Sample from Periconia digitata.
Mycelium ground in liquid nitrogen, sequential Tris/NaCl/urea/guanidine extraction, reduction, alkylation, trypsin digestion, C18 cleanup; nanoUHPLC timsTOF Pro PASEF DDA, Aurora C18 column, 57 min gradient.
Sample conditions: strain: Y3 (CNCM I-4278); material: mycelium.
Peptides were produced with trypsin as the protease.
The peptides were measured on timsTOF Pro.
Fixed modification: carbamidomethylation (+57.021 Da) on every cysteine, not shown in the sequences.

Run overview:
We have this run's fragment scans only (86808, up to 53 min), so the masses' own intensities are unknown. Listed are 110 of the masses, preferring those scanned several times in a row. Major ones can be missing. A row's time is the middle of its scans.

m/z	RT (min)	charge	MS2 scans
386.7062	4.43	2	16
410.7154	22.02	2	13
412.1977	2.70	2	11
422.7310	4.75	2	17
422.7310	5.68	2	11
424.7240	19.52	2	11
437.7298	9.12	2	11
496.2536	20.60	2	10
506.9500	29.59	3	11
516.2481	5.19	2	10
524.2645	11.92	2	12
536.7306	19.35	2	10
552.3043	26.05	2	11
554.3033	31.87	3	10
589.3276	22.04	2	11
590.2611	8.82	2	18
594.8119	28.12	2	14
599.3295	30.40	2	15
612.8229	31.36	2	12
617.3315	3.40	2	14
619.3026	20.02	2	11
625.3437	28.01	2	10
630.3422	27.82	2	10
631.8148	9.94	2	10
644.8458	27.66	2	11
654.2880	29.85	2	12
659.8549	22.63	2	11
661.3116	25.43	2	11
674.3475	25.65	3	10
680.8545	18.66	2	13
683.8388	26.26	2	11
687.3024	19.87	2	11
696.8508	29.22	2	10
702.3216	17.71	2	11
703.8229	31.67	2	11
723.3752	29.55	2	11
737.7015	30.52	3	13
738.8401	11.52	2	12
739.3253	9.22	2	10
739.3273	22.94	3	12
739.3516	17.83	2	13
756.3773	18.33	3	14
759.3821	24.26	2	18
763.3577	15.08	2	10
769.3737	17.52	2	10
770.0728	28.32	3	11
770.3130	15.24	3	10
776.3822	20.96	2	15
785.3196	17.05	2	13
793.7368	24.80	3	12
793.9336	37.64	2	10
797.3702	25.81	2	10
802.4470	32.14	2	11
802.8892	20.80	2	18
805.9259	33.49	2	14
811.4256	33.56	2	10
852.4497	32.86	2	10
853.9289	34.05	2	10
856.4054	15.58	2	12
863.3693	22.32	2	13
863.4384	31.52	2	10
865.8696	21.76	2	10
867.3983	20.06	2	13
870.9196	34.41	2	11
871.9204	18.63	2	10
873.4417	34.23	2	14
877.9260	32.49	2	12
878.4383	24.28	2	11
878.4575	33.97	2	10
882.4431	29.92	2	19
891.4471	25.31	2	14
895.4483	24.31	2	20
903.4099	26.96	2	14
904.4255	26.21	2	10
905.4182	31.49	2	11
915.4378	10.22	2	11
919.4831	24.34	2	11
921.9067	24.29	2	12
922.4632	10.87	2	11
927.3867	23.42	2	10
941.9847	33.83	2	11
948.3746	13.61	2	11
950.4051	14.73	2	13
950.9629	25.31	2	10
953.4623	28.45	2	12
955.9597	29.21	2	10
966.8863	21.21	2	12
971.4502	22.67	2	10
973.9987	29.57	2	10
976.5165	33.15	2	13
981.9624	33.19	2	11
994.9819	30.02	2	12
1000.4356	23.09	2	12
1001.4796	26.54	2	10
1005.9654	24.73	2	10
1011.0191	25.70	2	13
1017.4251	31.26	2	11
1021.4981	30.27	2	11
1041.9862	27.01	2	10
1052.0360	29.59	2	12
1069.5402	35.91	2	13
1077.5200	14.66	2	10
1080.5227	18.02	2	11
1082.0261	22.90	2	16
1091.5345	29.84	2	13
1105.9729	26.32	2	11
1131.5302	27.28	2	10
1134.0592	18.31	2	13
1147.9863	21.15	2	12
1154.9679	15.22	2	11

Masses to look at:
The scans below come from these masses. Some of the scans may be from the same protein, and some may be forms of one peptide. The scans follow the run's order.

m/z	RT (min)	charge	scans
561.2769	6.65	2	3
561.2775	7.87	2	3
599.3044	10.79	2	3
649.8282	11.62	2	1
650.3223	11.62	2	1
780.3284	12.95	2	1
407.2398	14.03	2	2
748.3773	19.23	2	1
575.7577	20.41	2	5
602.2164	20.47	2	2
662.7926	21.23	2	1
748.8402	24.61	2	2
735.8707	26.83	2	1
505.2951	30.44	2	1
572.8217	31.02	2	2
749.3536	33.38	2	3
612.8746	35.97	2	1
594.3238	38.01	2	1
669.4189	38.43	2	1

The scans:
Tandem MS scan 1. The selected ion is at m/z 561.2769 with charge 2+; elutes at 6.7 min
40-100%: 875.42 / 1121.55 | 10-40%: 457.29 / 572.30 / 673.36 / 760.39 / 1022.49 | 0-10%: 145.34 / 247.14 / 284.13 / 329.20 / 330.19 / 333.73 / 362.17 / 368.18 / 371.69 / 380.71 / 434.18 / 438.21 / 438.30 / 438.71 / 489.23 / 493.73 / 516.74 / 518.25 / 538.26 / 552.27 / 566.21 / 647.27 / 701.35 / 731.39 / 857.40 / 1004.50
Candidate peptides:
#1 VFDSTDKPGR: 99%
Labelled peaks:
- 1121.55: precursor+
- 875.42: y8+
- 1022.49: y9+
- 760.39: y7+
- 457.29: y4+
- 673.36: y6+
- 329.20: y3+
- 857.40: y8-H2O+
- 362.17: b3+
- 647.27: b6-H2O+
- 438.21: y8++
- 552.27: precursor-H2O++
- 247.14: b2+
- 371.69: y7-H2O++

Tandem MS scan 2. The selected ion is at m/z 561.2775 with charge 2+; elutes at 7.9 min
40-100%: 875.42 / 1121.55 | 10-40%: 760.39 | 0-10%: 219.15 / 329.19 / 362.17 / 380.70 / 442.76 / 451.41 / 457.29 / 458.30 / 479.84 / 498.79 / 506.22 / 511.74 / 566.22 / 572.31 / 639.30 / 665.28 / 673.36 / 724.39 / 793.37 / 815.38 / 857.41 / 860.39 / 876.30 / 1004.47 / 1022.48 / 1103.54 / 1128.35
The same precursor as scan 1. Shared peaks include scan 1's b3+, y4+, y6+, y7+, y8+ and y9+.
Candidate peptides:
#1 VFDSTDKPGR: 99%
Labelled peaks:
- 1121.55: precursor+
- 875.42: y8+
- 760.39: y7+
- 1022.48: y9+
- 511.74: y9++
- 572.31: y5+
- 457.29: y4+
- 673.36: y6+
- 857.41: y8-H2O+
- 380.70: y7++
- 329.19: y3+
- 362.17: b3+
- 793.37: b7+
- 1004.47: y9-H2O+
- 219.15: a2+
- 665.28: b6+

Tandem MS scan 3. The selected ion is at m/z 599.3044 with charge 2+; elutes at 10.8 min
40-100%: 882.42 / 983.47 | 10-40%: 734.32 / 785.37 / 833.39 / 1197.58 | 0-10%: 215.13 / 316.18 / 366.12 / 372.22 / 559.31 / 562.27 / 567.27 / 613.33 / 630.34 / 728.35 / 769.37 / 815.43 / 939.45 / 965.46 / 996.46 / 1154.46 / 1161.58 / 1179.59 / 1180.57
Candidate peptides:
#1 TITPGDGPSPQK: 99%
Labelled peaks:
- 882.42: y9+
- 983.47: y10+
- 785.37: y8+
- 965.46: y10-H2O+
- 613.33: y6+
- 316.18: b3+
- 728.35: y7+
- 372.22: y3+
- 567.27: b6-H2O+

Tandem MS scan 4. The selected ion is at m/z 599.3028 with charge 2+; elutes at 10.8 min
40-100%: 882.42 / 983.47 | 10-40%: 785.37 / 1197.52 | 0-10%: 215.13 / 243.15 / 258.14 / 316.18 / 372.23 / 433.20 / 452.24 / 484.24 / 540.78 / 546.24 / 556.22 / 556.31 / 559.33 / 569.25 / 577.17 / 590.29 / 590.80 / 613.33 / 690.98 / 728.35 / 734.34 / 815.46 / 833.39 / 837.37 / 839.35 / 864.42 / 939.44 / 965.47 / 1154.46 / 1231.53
The same precursor as scan 3 and at about the same time. Recurring here: that scan's b3+, y3+, y6+, y7+, y8+, y9+ and y10+.
Candidate peptides:
#1 TITPGDGPSPQK: 99%
Labelled peaks:
- 882.42: y9+
- 983.47: y10+
- 785.37: y8+
- 965.47: y10-H2O+
- 590.80: precursor-NH3++
- 613.33: y6+
- 590.29: precursor-H2O++
- 316.18: b3+
- 215.13: b2+
- 372.23: y3+
- 864.42: y9-H2O+
- 556.31: y5+
- 728.35: y7+
- 258.14: y2-NH3+
- 433.20: y9-NH3++
- 452.24: b5-H2O+

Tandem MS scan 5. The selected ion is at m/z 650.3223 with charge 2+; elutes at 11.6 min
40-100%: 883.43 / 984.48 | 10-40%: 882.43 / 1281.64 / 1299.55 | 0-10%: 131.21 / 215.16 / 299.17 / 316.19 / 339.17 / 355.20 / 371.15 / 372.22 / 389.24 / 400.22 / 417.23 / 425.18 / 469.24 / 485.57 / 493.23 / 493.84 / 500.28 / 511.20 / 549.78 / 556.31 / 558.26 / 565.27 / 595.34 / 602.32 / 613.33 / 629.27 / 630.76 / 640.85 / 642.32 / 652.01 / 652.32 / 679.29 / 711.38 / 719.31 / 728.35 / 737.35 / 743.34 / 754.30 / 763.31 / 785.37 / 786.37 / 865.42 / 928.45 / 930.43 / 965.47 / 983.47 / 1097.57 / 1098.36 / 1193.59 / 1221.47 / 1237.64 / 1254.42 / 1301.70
Candidate peptides:
#1 TTITPGDGPSPQK isolated at M+1: 99%
Labelled peaks:
- 883.43: y9+ 13C
- 984.48: y10+ 13C
- 882.43: y9+
- 983.47: y10+
- 786.37: y8+ 13C
- 417.23: b4+
- 613.33: y6+
- 316.19: b3+
- 728.35: y7+
- 372.22: y3+
- 556.31: y5+
- 785.37: y8+
- 371.15: int TPGD
- 355.20: y3-NH3+

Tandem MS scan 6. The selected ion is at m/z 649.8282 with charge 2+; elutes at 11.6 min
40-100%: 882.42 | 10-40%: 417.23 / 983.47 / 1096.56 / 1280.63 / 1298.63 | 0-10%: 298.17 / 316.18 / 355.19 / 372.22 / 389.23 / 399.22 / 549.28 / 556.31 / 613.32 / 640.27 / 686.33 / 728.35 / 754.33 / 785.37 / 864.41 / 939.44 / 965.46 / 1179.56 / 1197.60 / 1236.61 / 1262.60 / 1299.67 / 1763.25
Relative to scan 3, the neutral mass is about 101.05 Da heavier. The peaks in common include that scan's y3+, y6+, y7+, y8+, y9+ and y10+. Moved by the same mass: that scan's b3+ to 417.23 (b4+ here).
Candidate peptides:
#1 TTITPGDGPSPQK: 99%
Labelled peaks:
- 882.42: y9+
- 983.47: y10+
- 417.23: b4+
- 1096.56: y11+
- 785.37: y8+
- 613.32: y6+
- 399.22: b4-H2O+
- 298.17: b3-H2O+
- 316.18: b3+
- 372.22: y3+
- 965.46: y10-H2O+
- 864.41: y9-H2O+
- 1197.60: y12+
- 728.35: y7+
- 686.33: b7+
- 355.19: y3-NH3+
- 389.23: a4+
- 556.31: y5+

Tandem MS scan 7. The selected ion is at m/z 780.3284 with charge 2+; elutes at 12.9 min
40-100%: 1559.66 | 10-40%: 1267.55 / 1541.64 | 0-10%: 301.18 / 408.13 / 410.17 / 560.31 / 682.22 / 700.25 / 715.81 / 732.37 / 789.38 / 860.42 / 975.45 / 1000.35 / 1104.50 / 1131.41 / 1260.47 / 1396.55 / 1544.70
Candidate peptides:
#1 EYYEDAGGDMKPGK: 99%
Labelled peaks:
- 1559.66: precursor+
- 1267.55: y12+
- 789.38: y8+
- 975.45: y10+
- 1104.50: y11+
- 860.42: y9+
- 715.81: y13++
- 1131.41: b10+
- 1000.35: b9+
- 560.31: y5+
- 682.22: b5-H2O+
- 301.18: y3+
- 732.37: y7+
- 1396.55: b13-NH3+
- 700.25: b5+

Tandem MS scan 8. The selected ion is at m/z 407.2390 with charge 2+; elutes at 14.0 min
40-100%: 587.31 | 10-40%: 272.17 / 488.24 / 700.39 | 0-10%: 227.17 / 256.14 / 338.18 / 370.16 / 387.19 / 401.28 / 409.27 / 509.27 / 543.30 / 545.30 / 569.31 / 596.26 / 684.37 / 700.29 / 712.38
Candidate peptides:
#1 LILSDPR: 70%
#2 none of these: 30%
Labelled peaks:
- 587.31: y5+
- 272.17: y2+
- 700.39: y6+
- 569.31: y5-H2O+
- 387.19: y3+
- 227.17: b2+
- 409.27: b4-H2O+

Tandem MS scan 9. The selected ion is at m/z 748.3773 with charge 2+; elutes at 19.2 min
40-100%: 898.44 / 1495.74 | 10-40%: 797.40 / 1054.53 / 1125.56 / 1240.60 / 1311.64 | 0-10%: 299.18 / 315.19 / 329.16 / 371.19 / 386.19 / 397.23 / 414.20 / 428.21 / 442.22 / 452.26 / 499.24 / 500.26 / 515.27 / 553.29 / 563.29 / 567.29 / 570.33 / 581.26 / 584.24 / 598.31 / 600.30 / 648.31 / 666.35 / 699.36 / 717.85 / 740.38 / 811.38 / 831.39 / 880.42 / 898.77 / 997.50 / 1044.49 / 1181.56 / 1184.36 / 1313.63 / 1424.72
Candidate peptides:
#1 ALADAGVTMVDHPAK: 99%
Labelled peaks:
- 1495.74: precursor+
- 898.44: y8+
- 1054.53: y10+
- 1311.64: y13+
- 1240.60: y12+
- 1125.56: y11+
- 797.40: y7+
- 997.50: y9+
- 1424.72: y14+
- 567.29: y5+
- 598.31: b7+
- 371.19: b4+
- 499.24: b6+
- 452.26: y4+
- 442.22: b5+
- 666.35: y6+
- 699.36: b8+
- 880.42: y8-H2O+
- 1044.49: b11+
- 563.29: y11++
- 1181.56: b12+

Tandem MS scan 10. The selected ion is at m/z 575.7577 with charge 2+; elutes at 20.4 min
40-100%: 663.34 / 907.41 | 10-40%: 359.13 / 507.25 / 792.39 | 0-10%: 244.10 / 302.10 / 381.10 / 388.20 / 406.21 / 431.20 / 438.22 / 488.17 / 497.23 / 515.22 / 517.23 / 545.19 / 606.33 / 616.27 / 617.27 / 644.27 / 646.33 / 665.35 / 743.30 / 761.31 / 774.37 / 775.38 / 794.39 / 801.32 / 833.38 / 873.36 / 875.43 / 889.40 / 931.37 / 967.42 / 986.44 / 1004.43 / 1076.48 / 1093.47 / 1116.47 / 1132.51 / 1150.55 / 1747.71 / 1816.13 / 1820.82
Candidate peptides:
#1 GWDEGVTQMK: 99%
Labelled peaks:
- 907.41: y8+
- 663.34: y6+
- 792.39: y7+
- 507.25: y4+
- 359.13: b3+
- 606.33: y5+
- 889.40: y8-H2O+
- 1076.48: y9-NH3+
- 244.10: b2+
- 774.37: y7-H2O+
- 1093.47: y9+
- 406.21: y3+
- 1004.43: b9+
- 488.17: b4+
- 545.19: b5+
- 388.20: y3-H2O+
- 646.33: y6-NH3+
- 873.36: b8+
- 644.27: b6+
- 616.27: a6+

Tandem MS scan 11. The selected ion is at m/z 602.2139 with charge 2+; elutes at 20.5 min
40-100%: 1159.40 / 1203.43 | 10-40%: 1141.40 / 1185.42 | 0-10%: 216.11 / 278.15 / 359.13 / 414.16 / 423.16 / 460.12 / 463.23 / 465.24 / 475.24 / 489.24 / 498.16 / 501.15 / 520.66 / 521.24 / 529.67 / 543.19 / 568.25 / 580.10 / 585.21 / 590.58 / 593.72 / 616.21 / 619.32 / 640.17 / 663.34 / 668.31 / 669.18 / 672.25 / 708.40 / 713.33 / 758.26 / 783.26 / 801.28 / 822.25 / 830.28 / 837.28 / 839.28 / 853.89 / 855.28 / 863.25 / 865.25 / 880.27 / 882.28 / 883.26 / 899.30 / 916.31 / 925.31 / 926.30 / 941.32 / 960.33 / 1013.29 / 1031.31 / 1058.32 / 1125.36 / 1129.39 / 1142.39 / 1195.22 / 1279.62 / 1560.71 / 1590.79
Candidate peptides:
#1 GWDEGVTQMK and an iron(III) ion in place of three protons (+52.911 Da), position not fixed by the fragments: 30%
#2 none of these: 70%
Labelled peaks:
- 1203.43: precursor+
- 593.72: precursor-NH3++
- 1129.39: y9-NH3+
- 960.33: y8+
- 663.34: y6+
- 926.30: b8+
- 489.24: y4-H2O+
- 580.10: b5-H2O+
- 359.13: b3+
- 423.16: y7++
- 278.15: y2+

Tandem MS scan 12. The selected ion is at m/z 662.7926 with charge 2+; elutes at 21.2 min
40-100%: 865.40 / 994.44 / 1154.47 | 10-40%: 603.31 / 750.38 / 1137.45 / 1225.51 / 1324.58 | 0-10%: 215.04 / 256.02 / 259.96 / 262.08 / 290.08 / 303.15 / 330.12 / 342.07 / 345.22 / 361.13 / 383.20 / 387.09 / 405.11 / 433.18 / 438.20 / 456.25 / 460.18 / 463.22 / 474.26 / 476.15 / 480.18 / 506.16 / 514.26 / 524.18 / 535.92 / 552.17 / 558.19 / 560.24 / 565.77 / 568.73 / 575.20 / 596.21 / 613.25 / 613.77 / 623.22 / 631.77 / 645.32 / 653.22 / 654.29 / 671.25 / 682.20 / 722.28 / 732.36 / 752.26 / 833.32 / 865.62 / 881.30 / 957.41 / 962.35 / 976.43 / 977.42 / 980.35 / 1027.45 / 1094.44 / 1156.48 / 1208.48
Candidate peptides:
#1 VACEDFEEAVR: 99%
Labelled peaks:
- 1154.47: y9+
- 865.40: y7+
- 994.44: y8+
- 750.38: y6+
- 603.31: y5+
- 1137.45: y9-NH3+
- 1225.51: y10+
- 1324.58: precursor+
- 474.26: y4+
- 303.15: a3+
- 405.11: int CED
- 575.20: b5+
- 977.42: y8-NH3+
- 613.25: y10++
- 345.22: y3+
- 568.73: y9-H2O++
- 1208.48: y10-NH3+
- 552.17: int CEDF
- 976.43: y8-H2O+
- 722.28: b6+
- 962.35: b8-H2O+
- 460.18: b4+
- 456.25: y4-H2O+
- 387.09: int CED-H2O
- 980.35: b8+
- 654.29: precursor-NH3++
- 833.32: b7-H2O+
- 732.36: y6-H2O+

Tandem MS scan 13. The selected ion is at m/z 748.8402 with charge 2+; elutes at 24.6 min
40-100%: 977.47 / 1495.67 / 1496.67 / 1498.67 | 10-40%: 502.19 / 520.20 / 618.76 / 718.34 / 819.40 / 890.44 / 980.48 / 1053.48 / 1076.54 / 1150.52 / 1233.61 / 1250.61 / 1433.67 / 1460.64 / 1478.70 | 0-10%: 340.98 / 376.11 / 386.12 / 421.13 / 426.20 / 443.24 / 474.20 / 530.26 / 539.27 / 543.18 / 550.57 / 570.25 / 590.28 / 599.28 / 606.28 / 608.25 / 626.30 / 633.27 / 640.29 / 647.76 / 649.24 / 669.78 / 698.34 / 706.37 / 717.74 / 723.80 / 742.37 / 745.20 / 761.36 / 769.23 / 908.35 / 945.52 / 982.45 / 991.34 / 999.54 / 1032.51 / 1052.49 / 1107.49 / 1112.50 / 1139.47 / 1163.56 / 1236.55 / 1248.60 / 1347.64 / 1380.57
Candidate peptides:
#1 DMSSVSATELEAEK: 99%
Labelled peaks:
- 977.47: y9+
- 1076.54: y10+
- 819.40: y7+
- 502.19: b5-H2O+
- 1250.61: y12+
- 890.44: y8+
- 520.20: b5+
- 718.34: y6+
- 1163.56: y11+
- 530.26: y10-NH3++
- 421.13: b4+
- 908.35: b9+

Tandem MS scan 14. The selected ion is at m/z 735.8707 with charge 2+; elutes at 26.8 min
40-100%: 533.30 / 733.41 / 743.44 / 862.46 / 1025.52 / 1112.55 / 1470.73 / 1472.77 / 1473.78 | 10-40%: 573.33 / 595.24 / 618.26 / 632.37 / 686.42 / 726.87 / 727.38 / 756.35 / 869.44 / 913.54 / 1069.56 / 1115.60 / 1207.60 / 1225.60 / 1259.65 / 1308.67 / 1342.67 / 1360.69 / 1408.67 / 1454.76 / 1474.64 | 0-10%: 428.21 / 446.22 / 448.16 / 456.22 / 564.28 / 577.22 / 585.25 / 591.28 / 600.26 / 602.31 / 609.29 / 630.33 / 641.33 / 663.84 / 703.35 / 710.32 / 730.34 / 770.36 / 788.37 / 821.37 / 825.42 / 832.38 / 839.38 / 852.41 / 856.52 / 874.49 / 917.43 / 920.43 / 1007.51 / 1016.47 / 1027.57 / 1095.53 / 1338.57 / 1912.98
Candidate peptides:
#1 SGTLSYETVGSLTR: 99%
Labelled peaks:
- 1112.55: y10+
- 1025.52: y9+
- 733.41: y7+
- 1470.73: precursor+
- 862.46: y8+
- 533.30: y5+
- 632.37: y6+
- 726.87: precursor-H2O++
- 1207.60: y11-H2O+
- 1308.67: y12-H2O+
- 591.28: b6-H2O+
- 1095.53: y10-NH3+
- 428.21: b5-H2O+
- 821.37: b8-H2O+
- 920.43: b9-H2O+
- 1007.51: y9-H2O+
- 446.22: b5+
- 663.84: y12++
- 609.29: b6+
- 839.38: b8+

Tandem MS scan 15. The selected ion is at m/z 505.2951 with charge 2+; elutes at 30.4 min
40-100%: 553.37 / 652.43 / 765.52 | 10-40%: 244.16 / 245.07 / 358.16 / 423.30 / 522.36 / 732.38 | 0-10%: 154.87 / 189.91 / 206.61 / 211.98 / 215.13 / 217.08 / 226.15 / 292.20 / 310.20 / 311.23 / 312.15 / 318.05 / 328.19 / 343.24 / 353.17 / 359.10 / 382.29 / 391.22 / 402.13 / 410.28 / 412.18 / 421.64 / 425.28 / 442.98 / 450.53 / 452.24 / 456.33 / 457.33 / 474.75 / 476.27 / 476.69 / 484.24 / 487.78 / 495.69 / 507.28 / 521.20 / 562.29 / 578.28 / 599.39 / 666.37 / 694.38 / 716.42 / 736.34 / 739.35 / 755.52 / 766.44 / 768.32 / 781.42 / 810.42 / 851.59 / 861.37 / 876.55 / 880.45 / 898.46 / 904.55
Candidate peptides:
#1 DEIVPLVPK: 99%
Labelled peaks:
- 553.37: y5+
- 652.43: y6+
- 765.52: y7+
- 244.16: y2+
- 358.16: b3+
- 245.07: b2+
- 766.44: b7+
- 217.08: a2+
- 226.15: y2-H2O+
- 876.55: y8-H2O+

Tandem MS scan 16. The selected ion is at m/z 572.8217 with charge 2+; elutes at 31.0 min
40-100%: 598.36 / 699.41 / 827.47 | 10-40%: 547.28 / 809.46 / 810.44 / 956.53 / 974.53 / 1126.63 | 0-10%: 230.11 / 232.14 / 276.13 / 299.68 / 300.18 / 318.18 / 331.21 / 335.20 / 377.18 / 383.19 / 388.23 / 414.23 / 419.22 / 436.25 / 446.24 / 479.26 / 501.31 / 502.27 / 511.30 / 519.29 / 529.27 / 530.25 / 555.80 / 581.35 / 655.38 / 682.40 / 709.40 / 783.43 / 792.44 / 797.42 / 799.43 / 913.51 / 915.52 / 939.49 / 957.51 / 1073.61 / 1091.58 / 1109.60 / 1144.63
Candidate peptides:
#1 GLFQTPIGVGR: 99%
Labelled peaks:
- 598.36: y6+
- 699.41: y7+
- 827.47: y8+
- 974.53: y9+
- 810.44: y8-NH3+
- 956.53: y9-H2O+
- 547.28: b5+
- 809.46: y8-H2O+
- 388.23: y4+
- 276.13: int FQ
- 501.31: y5+
- 957.51: y9-NH3+
- 479.26: y9-NH3++
- 377.18: int FQT
- 530.25: b5-NH3+
- 318.18: b3+
- 519.29: a5+
- 446.24: b4+
- 232.14: y2+
- 913.51: b9+
- 797.42: b8-NH3+
- 414.23: y8++
- 331.21: y3+
- 529.27: b5-H2O+
- 230.11: int QT

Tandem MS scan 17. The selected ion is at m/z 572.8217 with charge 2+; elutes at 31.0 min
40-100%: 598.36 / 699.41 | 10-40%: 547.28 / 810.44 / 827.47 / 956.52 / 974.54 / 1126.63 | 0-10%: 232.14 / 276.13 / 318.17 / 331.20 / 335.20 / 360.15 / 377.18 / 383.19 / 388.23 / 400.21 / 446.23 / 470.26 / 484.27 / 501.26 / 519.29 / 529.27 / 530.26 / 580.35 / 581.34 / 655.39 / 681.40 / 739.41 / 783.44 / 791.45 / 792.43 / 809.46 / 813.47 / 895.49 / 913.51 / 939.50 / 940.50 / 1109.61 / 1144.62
The same precursor as scan 16 and at about the same time. The peaks in common include scan 16's b9+, y2+, y3+, y4+, y6+, y7+, y8+ and y9+.
Candidate peptides:
#1 GLFQTPIGVGR: 99%
Labelled peaks:
- 598.36: y6+
- 699.41: y7+
- 827.47: y8+
- 974.54: y9+
- 956.52: y9-H2O+
- 810.44: y8-NH3+
- 547.28: b5+
- 809.46: y8-H2O+
- 681.40: y7-H2O+
- 388.23: y4+
- 530.26: b5-NH3+
- 276.13: int FQ
- 318.17: b3+
- 377.18: int FQT
- 446.23: b4+
- 581.34: y6-NH3+
- 519.29: a5+
- 913.51: b9+
- 529.27: b5-H2O+
- 232.14: y2+
- 331.20: y3+
- 895.49: b9-H2O+
- 739.41: b7-H2O+

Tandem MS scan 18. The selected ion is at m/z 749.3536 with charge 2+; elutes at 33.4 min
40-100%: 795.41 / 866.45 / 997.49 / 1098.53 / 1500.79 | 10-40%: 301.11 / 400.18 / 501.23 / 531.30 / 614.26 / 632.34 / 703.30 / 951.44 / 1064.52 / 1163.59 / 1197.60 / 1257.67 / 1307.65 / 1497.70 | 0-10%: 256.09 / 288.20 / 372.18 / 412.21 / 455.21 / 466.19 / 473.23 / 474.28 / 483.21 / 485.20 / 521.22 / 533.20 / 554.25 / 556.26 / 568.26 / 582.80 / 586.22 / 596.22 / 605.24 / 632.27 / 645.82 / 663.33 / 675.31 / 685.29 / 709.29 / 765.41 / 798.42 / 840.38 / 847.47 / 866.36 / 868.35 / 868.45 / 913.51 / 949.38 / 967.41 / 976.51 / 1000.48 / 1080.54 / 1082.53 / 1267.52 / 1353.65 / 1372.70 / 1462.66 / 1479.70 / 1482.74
Candidate peptides:
#1 GDQVTMAYTGWLR: 99%
Labelled peaks:
- 1098.53: y9+
- 866.45: y7+
- 997.49: y8+
- 795.41: y6+
- 632.34: y5+
- 1497.70: precursor+
- 1307.65: y11-H2O+
- 301.11: b3+
- 614.26: b6-H2O+
- 1197.60: y10+
- 400.18: b4+
- 703.30: b7+
- 531.30: y4+
- 501.23: b5+
- 685.29: b7-H2O+
- 632.27: b6+
- 483.21: b5-H2O+
- 372.18: a4+
- 663.33: y11++
- 473.23: a5+
- 675.31: a7+
- 967.41: b9+
- 866.36: b8+
- 474.28: y3+
- 288.20: y2+

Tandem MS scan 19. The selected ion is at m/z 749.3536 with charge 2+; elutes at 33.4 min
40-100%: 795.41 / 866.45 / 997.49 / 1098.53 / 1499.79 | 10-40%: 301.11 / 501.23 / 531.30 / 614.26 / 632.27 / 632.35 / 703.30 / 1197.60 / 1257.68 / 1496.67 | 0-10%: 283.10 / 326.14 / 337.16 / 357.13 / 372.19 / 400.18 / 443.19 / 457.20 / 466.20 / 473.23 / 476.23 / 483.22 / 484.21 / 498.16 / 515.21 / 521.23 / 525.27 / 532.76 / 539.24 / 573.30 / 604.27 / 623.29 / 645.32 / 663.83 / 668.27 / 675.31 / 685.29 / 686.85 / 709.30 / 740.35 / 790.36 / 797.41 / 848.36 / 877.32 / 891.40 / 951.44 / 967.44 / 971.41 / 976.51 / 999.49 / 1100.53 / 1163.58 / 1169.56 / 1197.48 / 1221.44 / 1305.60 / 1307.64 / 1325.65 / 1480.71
Same precursor as scan 18 and at about the same time. Recurring here: scan 18's b7+, y4+, y5+, y6+, y7+, y8+, y9+ and y10+.
Candidate peptides:
#1 GDQVTMAYTGWLR: 99%
Labelled peaks:
- 1098.53: y9+
- 866.45: y7+
- 997.49: y8+
- 795.41: y6+
- 632.35: y5+
- 501.23: b5+
- 301.11: b3+
- 531.30: y4+
- 614.26: b6-H2O+
- 1197.60: y10+
- 632.27: b6+
- 703.30: b7+
- 400.18: b4+
- 1325.65: y11+
- 848.36: b8-H2O+
- 685.29: b7-H2O+
- 1307.64: y11-H2O+
- 372.19: a4+
- 483.22: b5-H2O+
- 740.35: precursor-H2O++
- 473.23: a5+
- 675.31: a7+
- 1305.60: b12-H2O+
- 604.27: a6+
- 283.10: b3-H2O+

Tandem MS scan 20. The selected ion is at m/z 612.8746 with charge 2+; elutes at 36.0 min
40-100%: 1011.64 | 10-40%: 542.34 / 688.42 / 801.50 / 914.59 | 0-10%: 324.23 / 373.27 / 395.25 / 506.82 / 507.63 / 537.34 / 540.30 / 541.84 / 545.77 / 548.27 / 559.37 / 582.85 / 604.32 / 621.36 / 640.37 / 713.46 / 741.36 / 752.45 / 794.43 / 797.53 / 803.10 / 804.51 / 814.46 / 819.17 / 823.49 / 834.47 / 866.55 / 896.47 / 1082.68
Candidate peptides:
#1 AAAPLLESVLIK: 99%
Labelled peaks:
- 1011.64: y9+
- 801.50: y7+
- 688.42: y6+
- 914.59: y8+
- 541.84: y10++
- 1082.68: y10+
- 559.37: y5+
- 373.27: y3+
- 324.23: int PLL
- 834.47: b9-H2O+
- 540.30: int PLLES
- 537.34: b6+

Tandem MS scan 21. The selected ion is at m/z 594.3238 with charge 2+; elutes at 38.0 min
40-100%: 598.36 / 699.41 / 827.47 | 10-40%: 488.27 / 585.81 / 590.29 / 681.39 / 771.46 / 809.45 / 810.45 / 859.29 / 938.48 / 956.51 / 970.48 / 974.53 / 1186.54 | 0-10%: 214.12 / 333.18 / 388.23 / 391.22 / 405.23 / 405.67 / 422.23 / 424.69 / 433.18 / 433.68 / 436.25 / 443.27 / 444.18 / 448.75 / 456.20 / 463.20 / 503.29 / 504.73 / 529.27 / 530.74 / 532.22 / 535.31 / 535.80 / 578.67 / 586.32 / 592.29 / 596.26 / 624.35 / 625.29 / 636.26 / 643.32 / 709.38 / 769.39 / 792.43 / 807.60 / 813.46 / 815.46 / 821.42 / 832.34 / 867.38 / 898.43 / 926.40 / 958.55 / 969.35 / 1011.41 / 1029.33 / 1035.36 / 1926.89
Compared with scan 16, the neutral mass is about 43.00 Da heavier. Shared peaks include that scan's y4+, y6+, y7+, y8+ and y9+. Shifted by that mass: that scan's b5+ to 590.29, b9+ to 956.51.
Candidate peptides:
#1 (+43.01)-GLFQTPIGVGR: 85%
#2 none of these: 15%
Labelled peaks:
- 699.41: y7+
- 598.36: y6+
- 827.47: y8+
- 974.53: y9+
- 590.29: b5+
- 585.81: precursor-NH3++
- 809.45: y8-H2O+
- 956.51: b9+
- 535.80: y10-NH3++
- 405.23: y8-H2O++
- 535.31: y10-H2O++
- 388.23: y4+

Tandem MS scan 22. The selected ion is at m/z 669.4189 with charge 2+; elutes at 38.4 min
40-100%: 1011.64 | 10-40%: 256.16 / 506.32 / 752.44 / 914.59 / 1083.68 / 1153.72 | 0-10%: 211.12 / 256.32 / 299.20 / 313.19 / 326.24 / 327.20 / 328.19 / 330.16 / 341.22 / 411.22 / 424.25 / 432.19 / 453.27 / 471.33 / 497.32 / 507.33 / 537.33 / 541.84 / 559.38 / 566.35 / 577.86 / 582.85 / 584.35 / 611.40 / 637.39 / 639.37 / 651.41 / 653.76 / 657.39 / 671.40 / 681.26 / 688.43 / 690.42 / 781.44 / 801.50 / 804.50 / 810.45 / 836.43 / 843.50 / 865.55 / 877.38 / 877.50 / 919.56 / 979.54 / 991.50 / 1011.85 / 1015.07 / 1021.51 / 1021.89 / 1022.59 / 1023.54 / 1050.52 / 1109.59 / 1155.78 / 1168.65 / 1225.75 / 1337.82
Against scan 20, the neutral mass is about 113.09 Da heavier. Shared peaks include that scan's y5+, y6+, y7+, y8+, y9+ and y10++.
Candidate peptides:
#1 LAAAPLLESVLIK: 99%
Labelled peaks:
- 1011.64: y9+
- 1153.72: y11+
- 914.59: y8+
- 506.32: y9++
- 256.16: b3+
- 801.50: y7+
- 1337.82: precursor+
- 327.20: b4+
- 559.38: y5+
- 541.84: y10++
- 330.16: int LES
- 688.43: y6+
- 639.37: int PLLESV
- 497.32: y9-H2O++
- 671.40: y6-NH3+
- 299.20: a4+
- 537.33: b6+
- 424.25: b5+
- 326.24: int VLI

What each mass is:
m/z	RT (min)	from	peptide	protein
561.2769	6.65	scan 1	VFDSTDKPGR	peptidylprolyl isomerase (A0A9W4UAI2)
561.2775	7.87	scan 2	VFDSTDKPGR	peptidylprolyl isomerase (A0A9W4UAI2)
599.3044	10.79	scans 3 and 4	TITPGDGPSPQK	peptidylprolyl isomerase (A0A9W4UAI2)
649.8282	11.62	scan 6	TTITPGDGPSPQK	peptidylprolyl isomerase (A0A9W4UAI2)
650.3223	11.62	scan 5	TTITPGDGPSPQK isolated at M+1	peptidylprolyl isomerase (A0A9W4UAI2)
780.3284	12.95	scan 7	EYYEDAGGDMKPGK	Transcriptional coactivator p15 (PC4) C-terminal domain-containing protein (A0A9W4UI11)
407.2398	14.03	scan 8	LILSDPR (uncertain)	CoA-binding domain-containing protein (A0A9W4U4W3), if the peptide is right
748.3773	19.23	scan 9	ALADAGVTMVDHPAK	CoA-binding domain-containing protein (A0A9W4U4W3)
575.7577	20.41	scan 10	GWDEGVTQMK	peptidylprolyl isomerase (A0A9W4UAI2)
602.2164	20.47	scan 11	GWDEGVTQMK + an iron(III) ion in place of three protons (+52.911 Da) (site open) (only a guess)	peptidylprolyl isomerase (A0A9W4UAI2), if the peptide is right
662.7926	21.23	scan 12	VACEDFEEAVR	CoA-binding domain-containing protein (A0A9W4U4W3)
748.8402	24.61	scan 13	DMSSVSATELEAEK	CoA-binding domain-containing protein (A0A9W4U4W3)
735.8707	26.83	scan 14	SGTLSYETVGSLTR	CoA-binding domain-containing protein (A0A9W4U4W3)
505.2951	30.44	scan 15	DEIVPLVPK	Transcriptional coactivator p15 (PC4) C-terminal domain-containing protein (A0A9W4UI11)
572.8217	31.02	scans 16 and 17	GLFQTPIGVGR	peptidylprolyl isomerase (A0A9W4UAI2)
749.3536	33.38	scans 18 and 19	GDQVTMAYTGWLR	peptidylprolyl isomerase (A0A9W4UAI2)
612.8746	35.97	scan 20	AAAPLLESVLIK	Transcriptional coactivator p15 (PC4) C-terminal domain-containing protein (A0A9W4UI11)
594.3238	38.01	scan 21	(+43.01)-GLFQTPIGVGR	peptidylprolyl isomerase (A0A9W4UAI2)
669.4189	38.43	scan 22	LAAAPLLESVLIK	Transcriptional coactivator p15 (PC4) C-terminal domain-containing protein (A0A9W4UI11)

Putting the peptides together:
- Scans 1, 2, 3, 4, 5, 6, 10, 16, 17, 18, 19 and 21: 6 peptides of peptidylprolyl isomerase (PDIGIT_LOCUS5392, A0A9W4UAI2). These scans cover residues 24-49, 60-80 and 84-93 of its 181 residues. Scan 11 may belong here too.
- Scans 7, 15, 20 and 22: 4 peptides of Transcriptional coactivator p15 (PC4) C-terminal domain-containing protein (PDIGIT_LOCUS8447, A0A9W4UI11). These scans cover residues 47-55, 91-104 and 118-130 of its 166 residues.
- Scans 9, 12, 13 and 14: 4 peptides of CoA-binding domain-containing protein (PDIGIT_LOCUS1898, A0A9W4U4W3). These scans cover residues 277-290, 393-407, 615-628 and 775-785 of its 797 residues. Scan 8 may belong here too.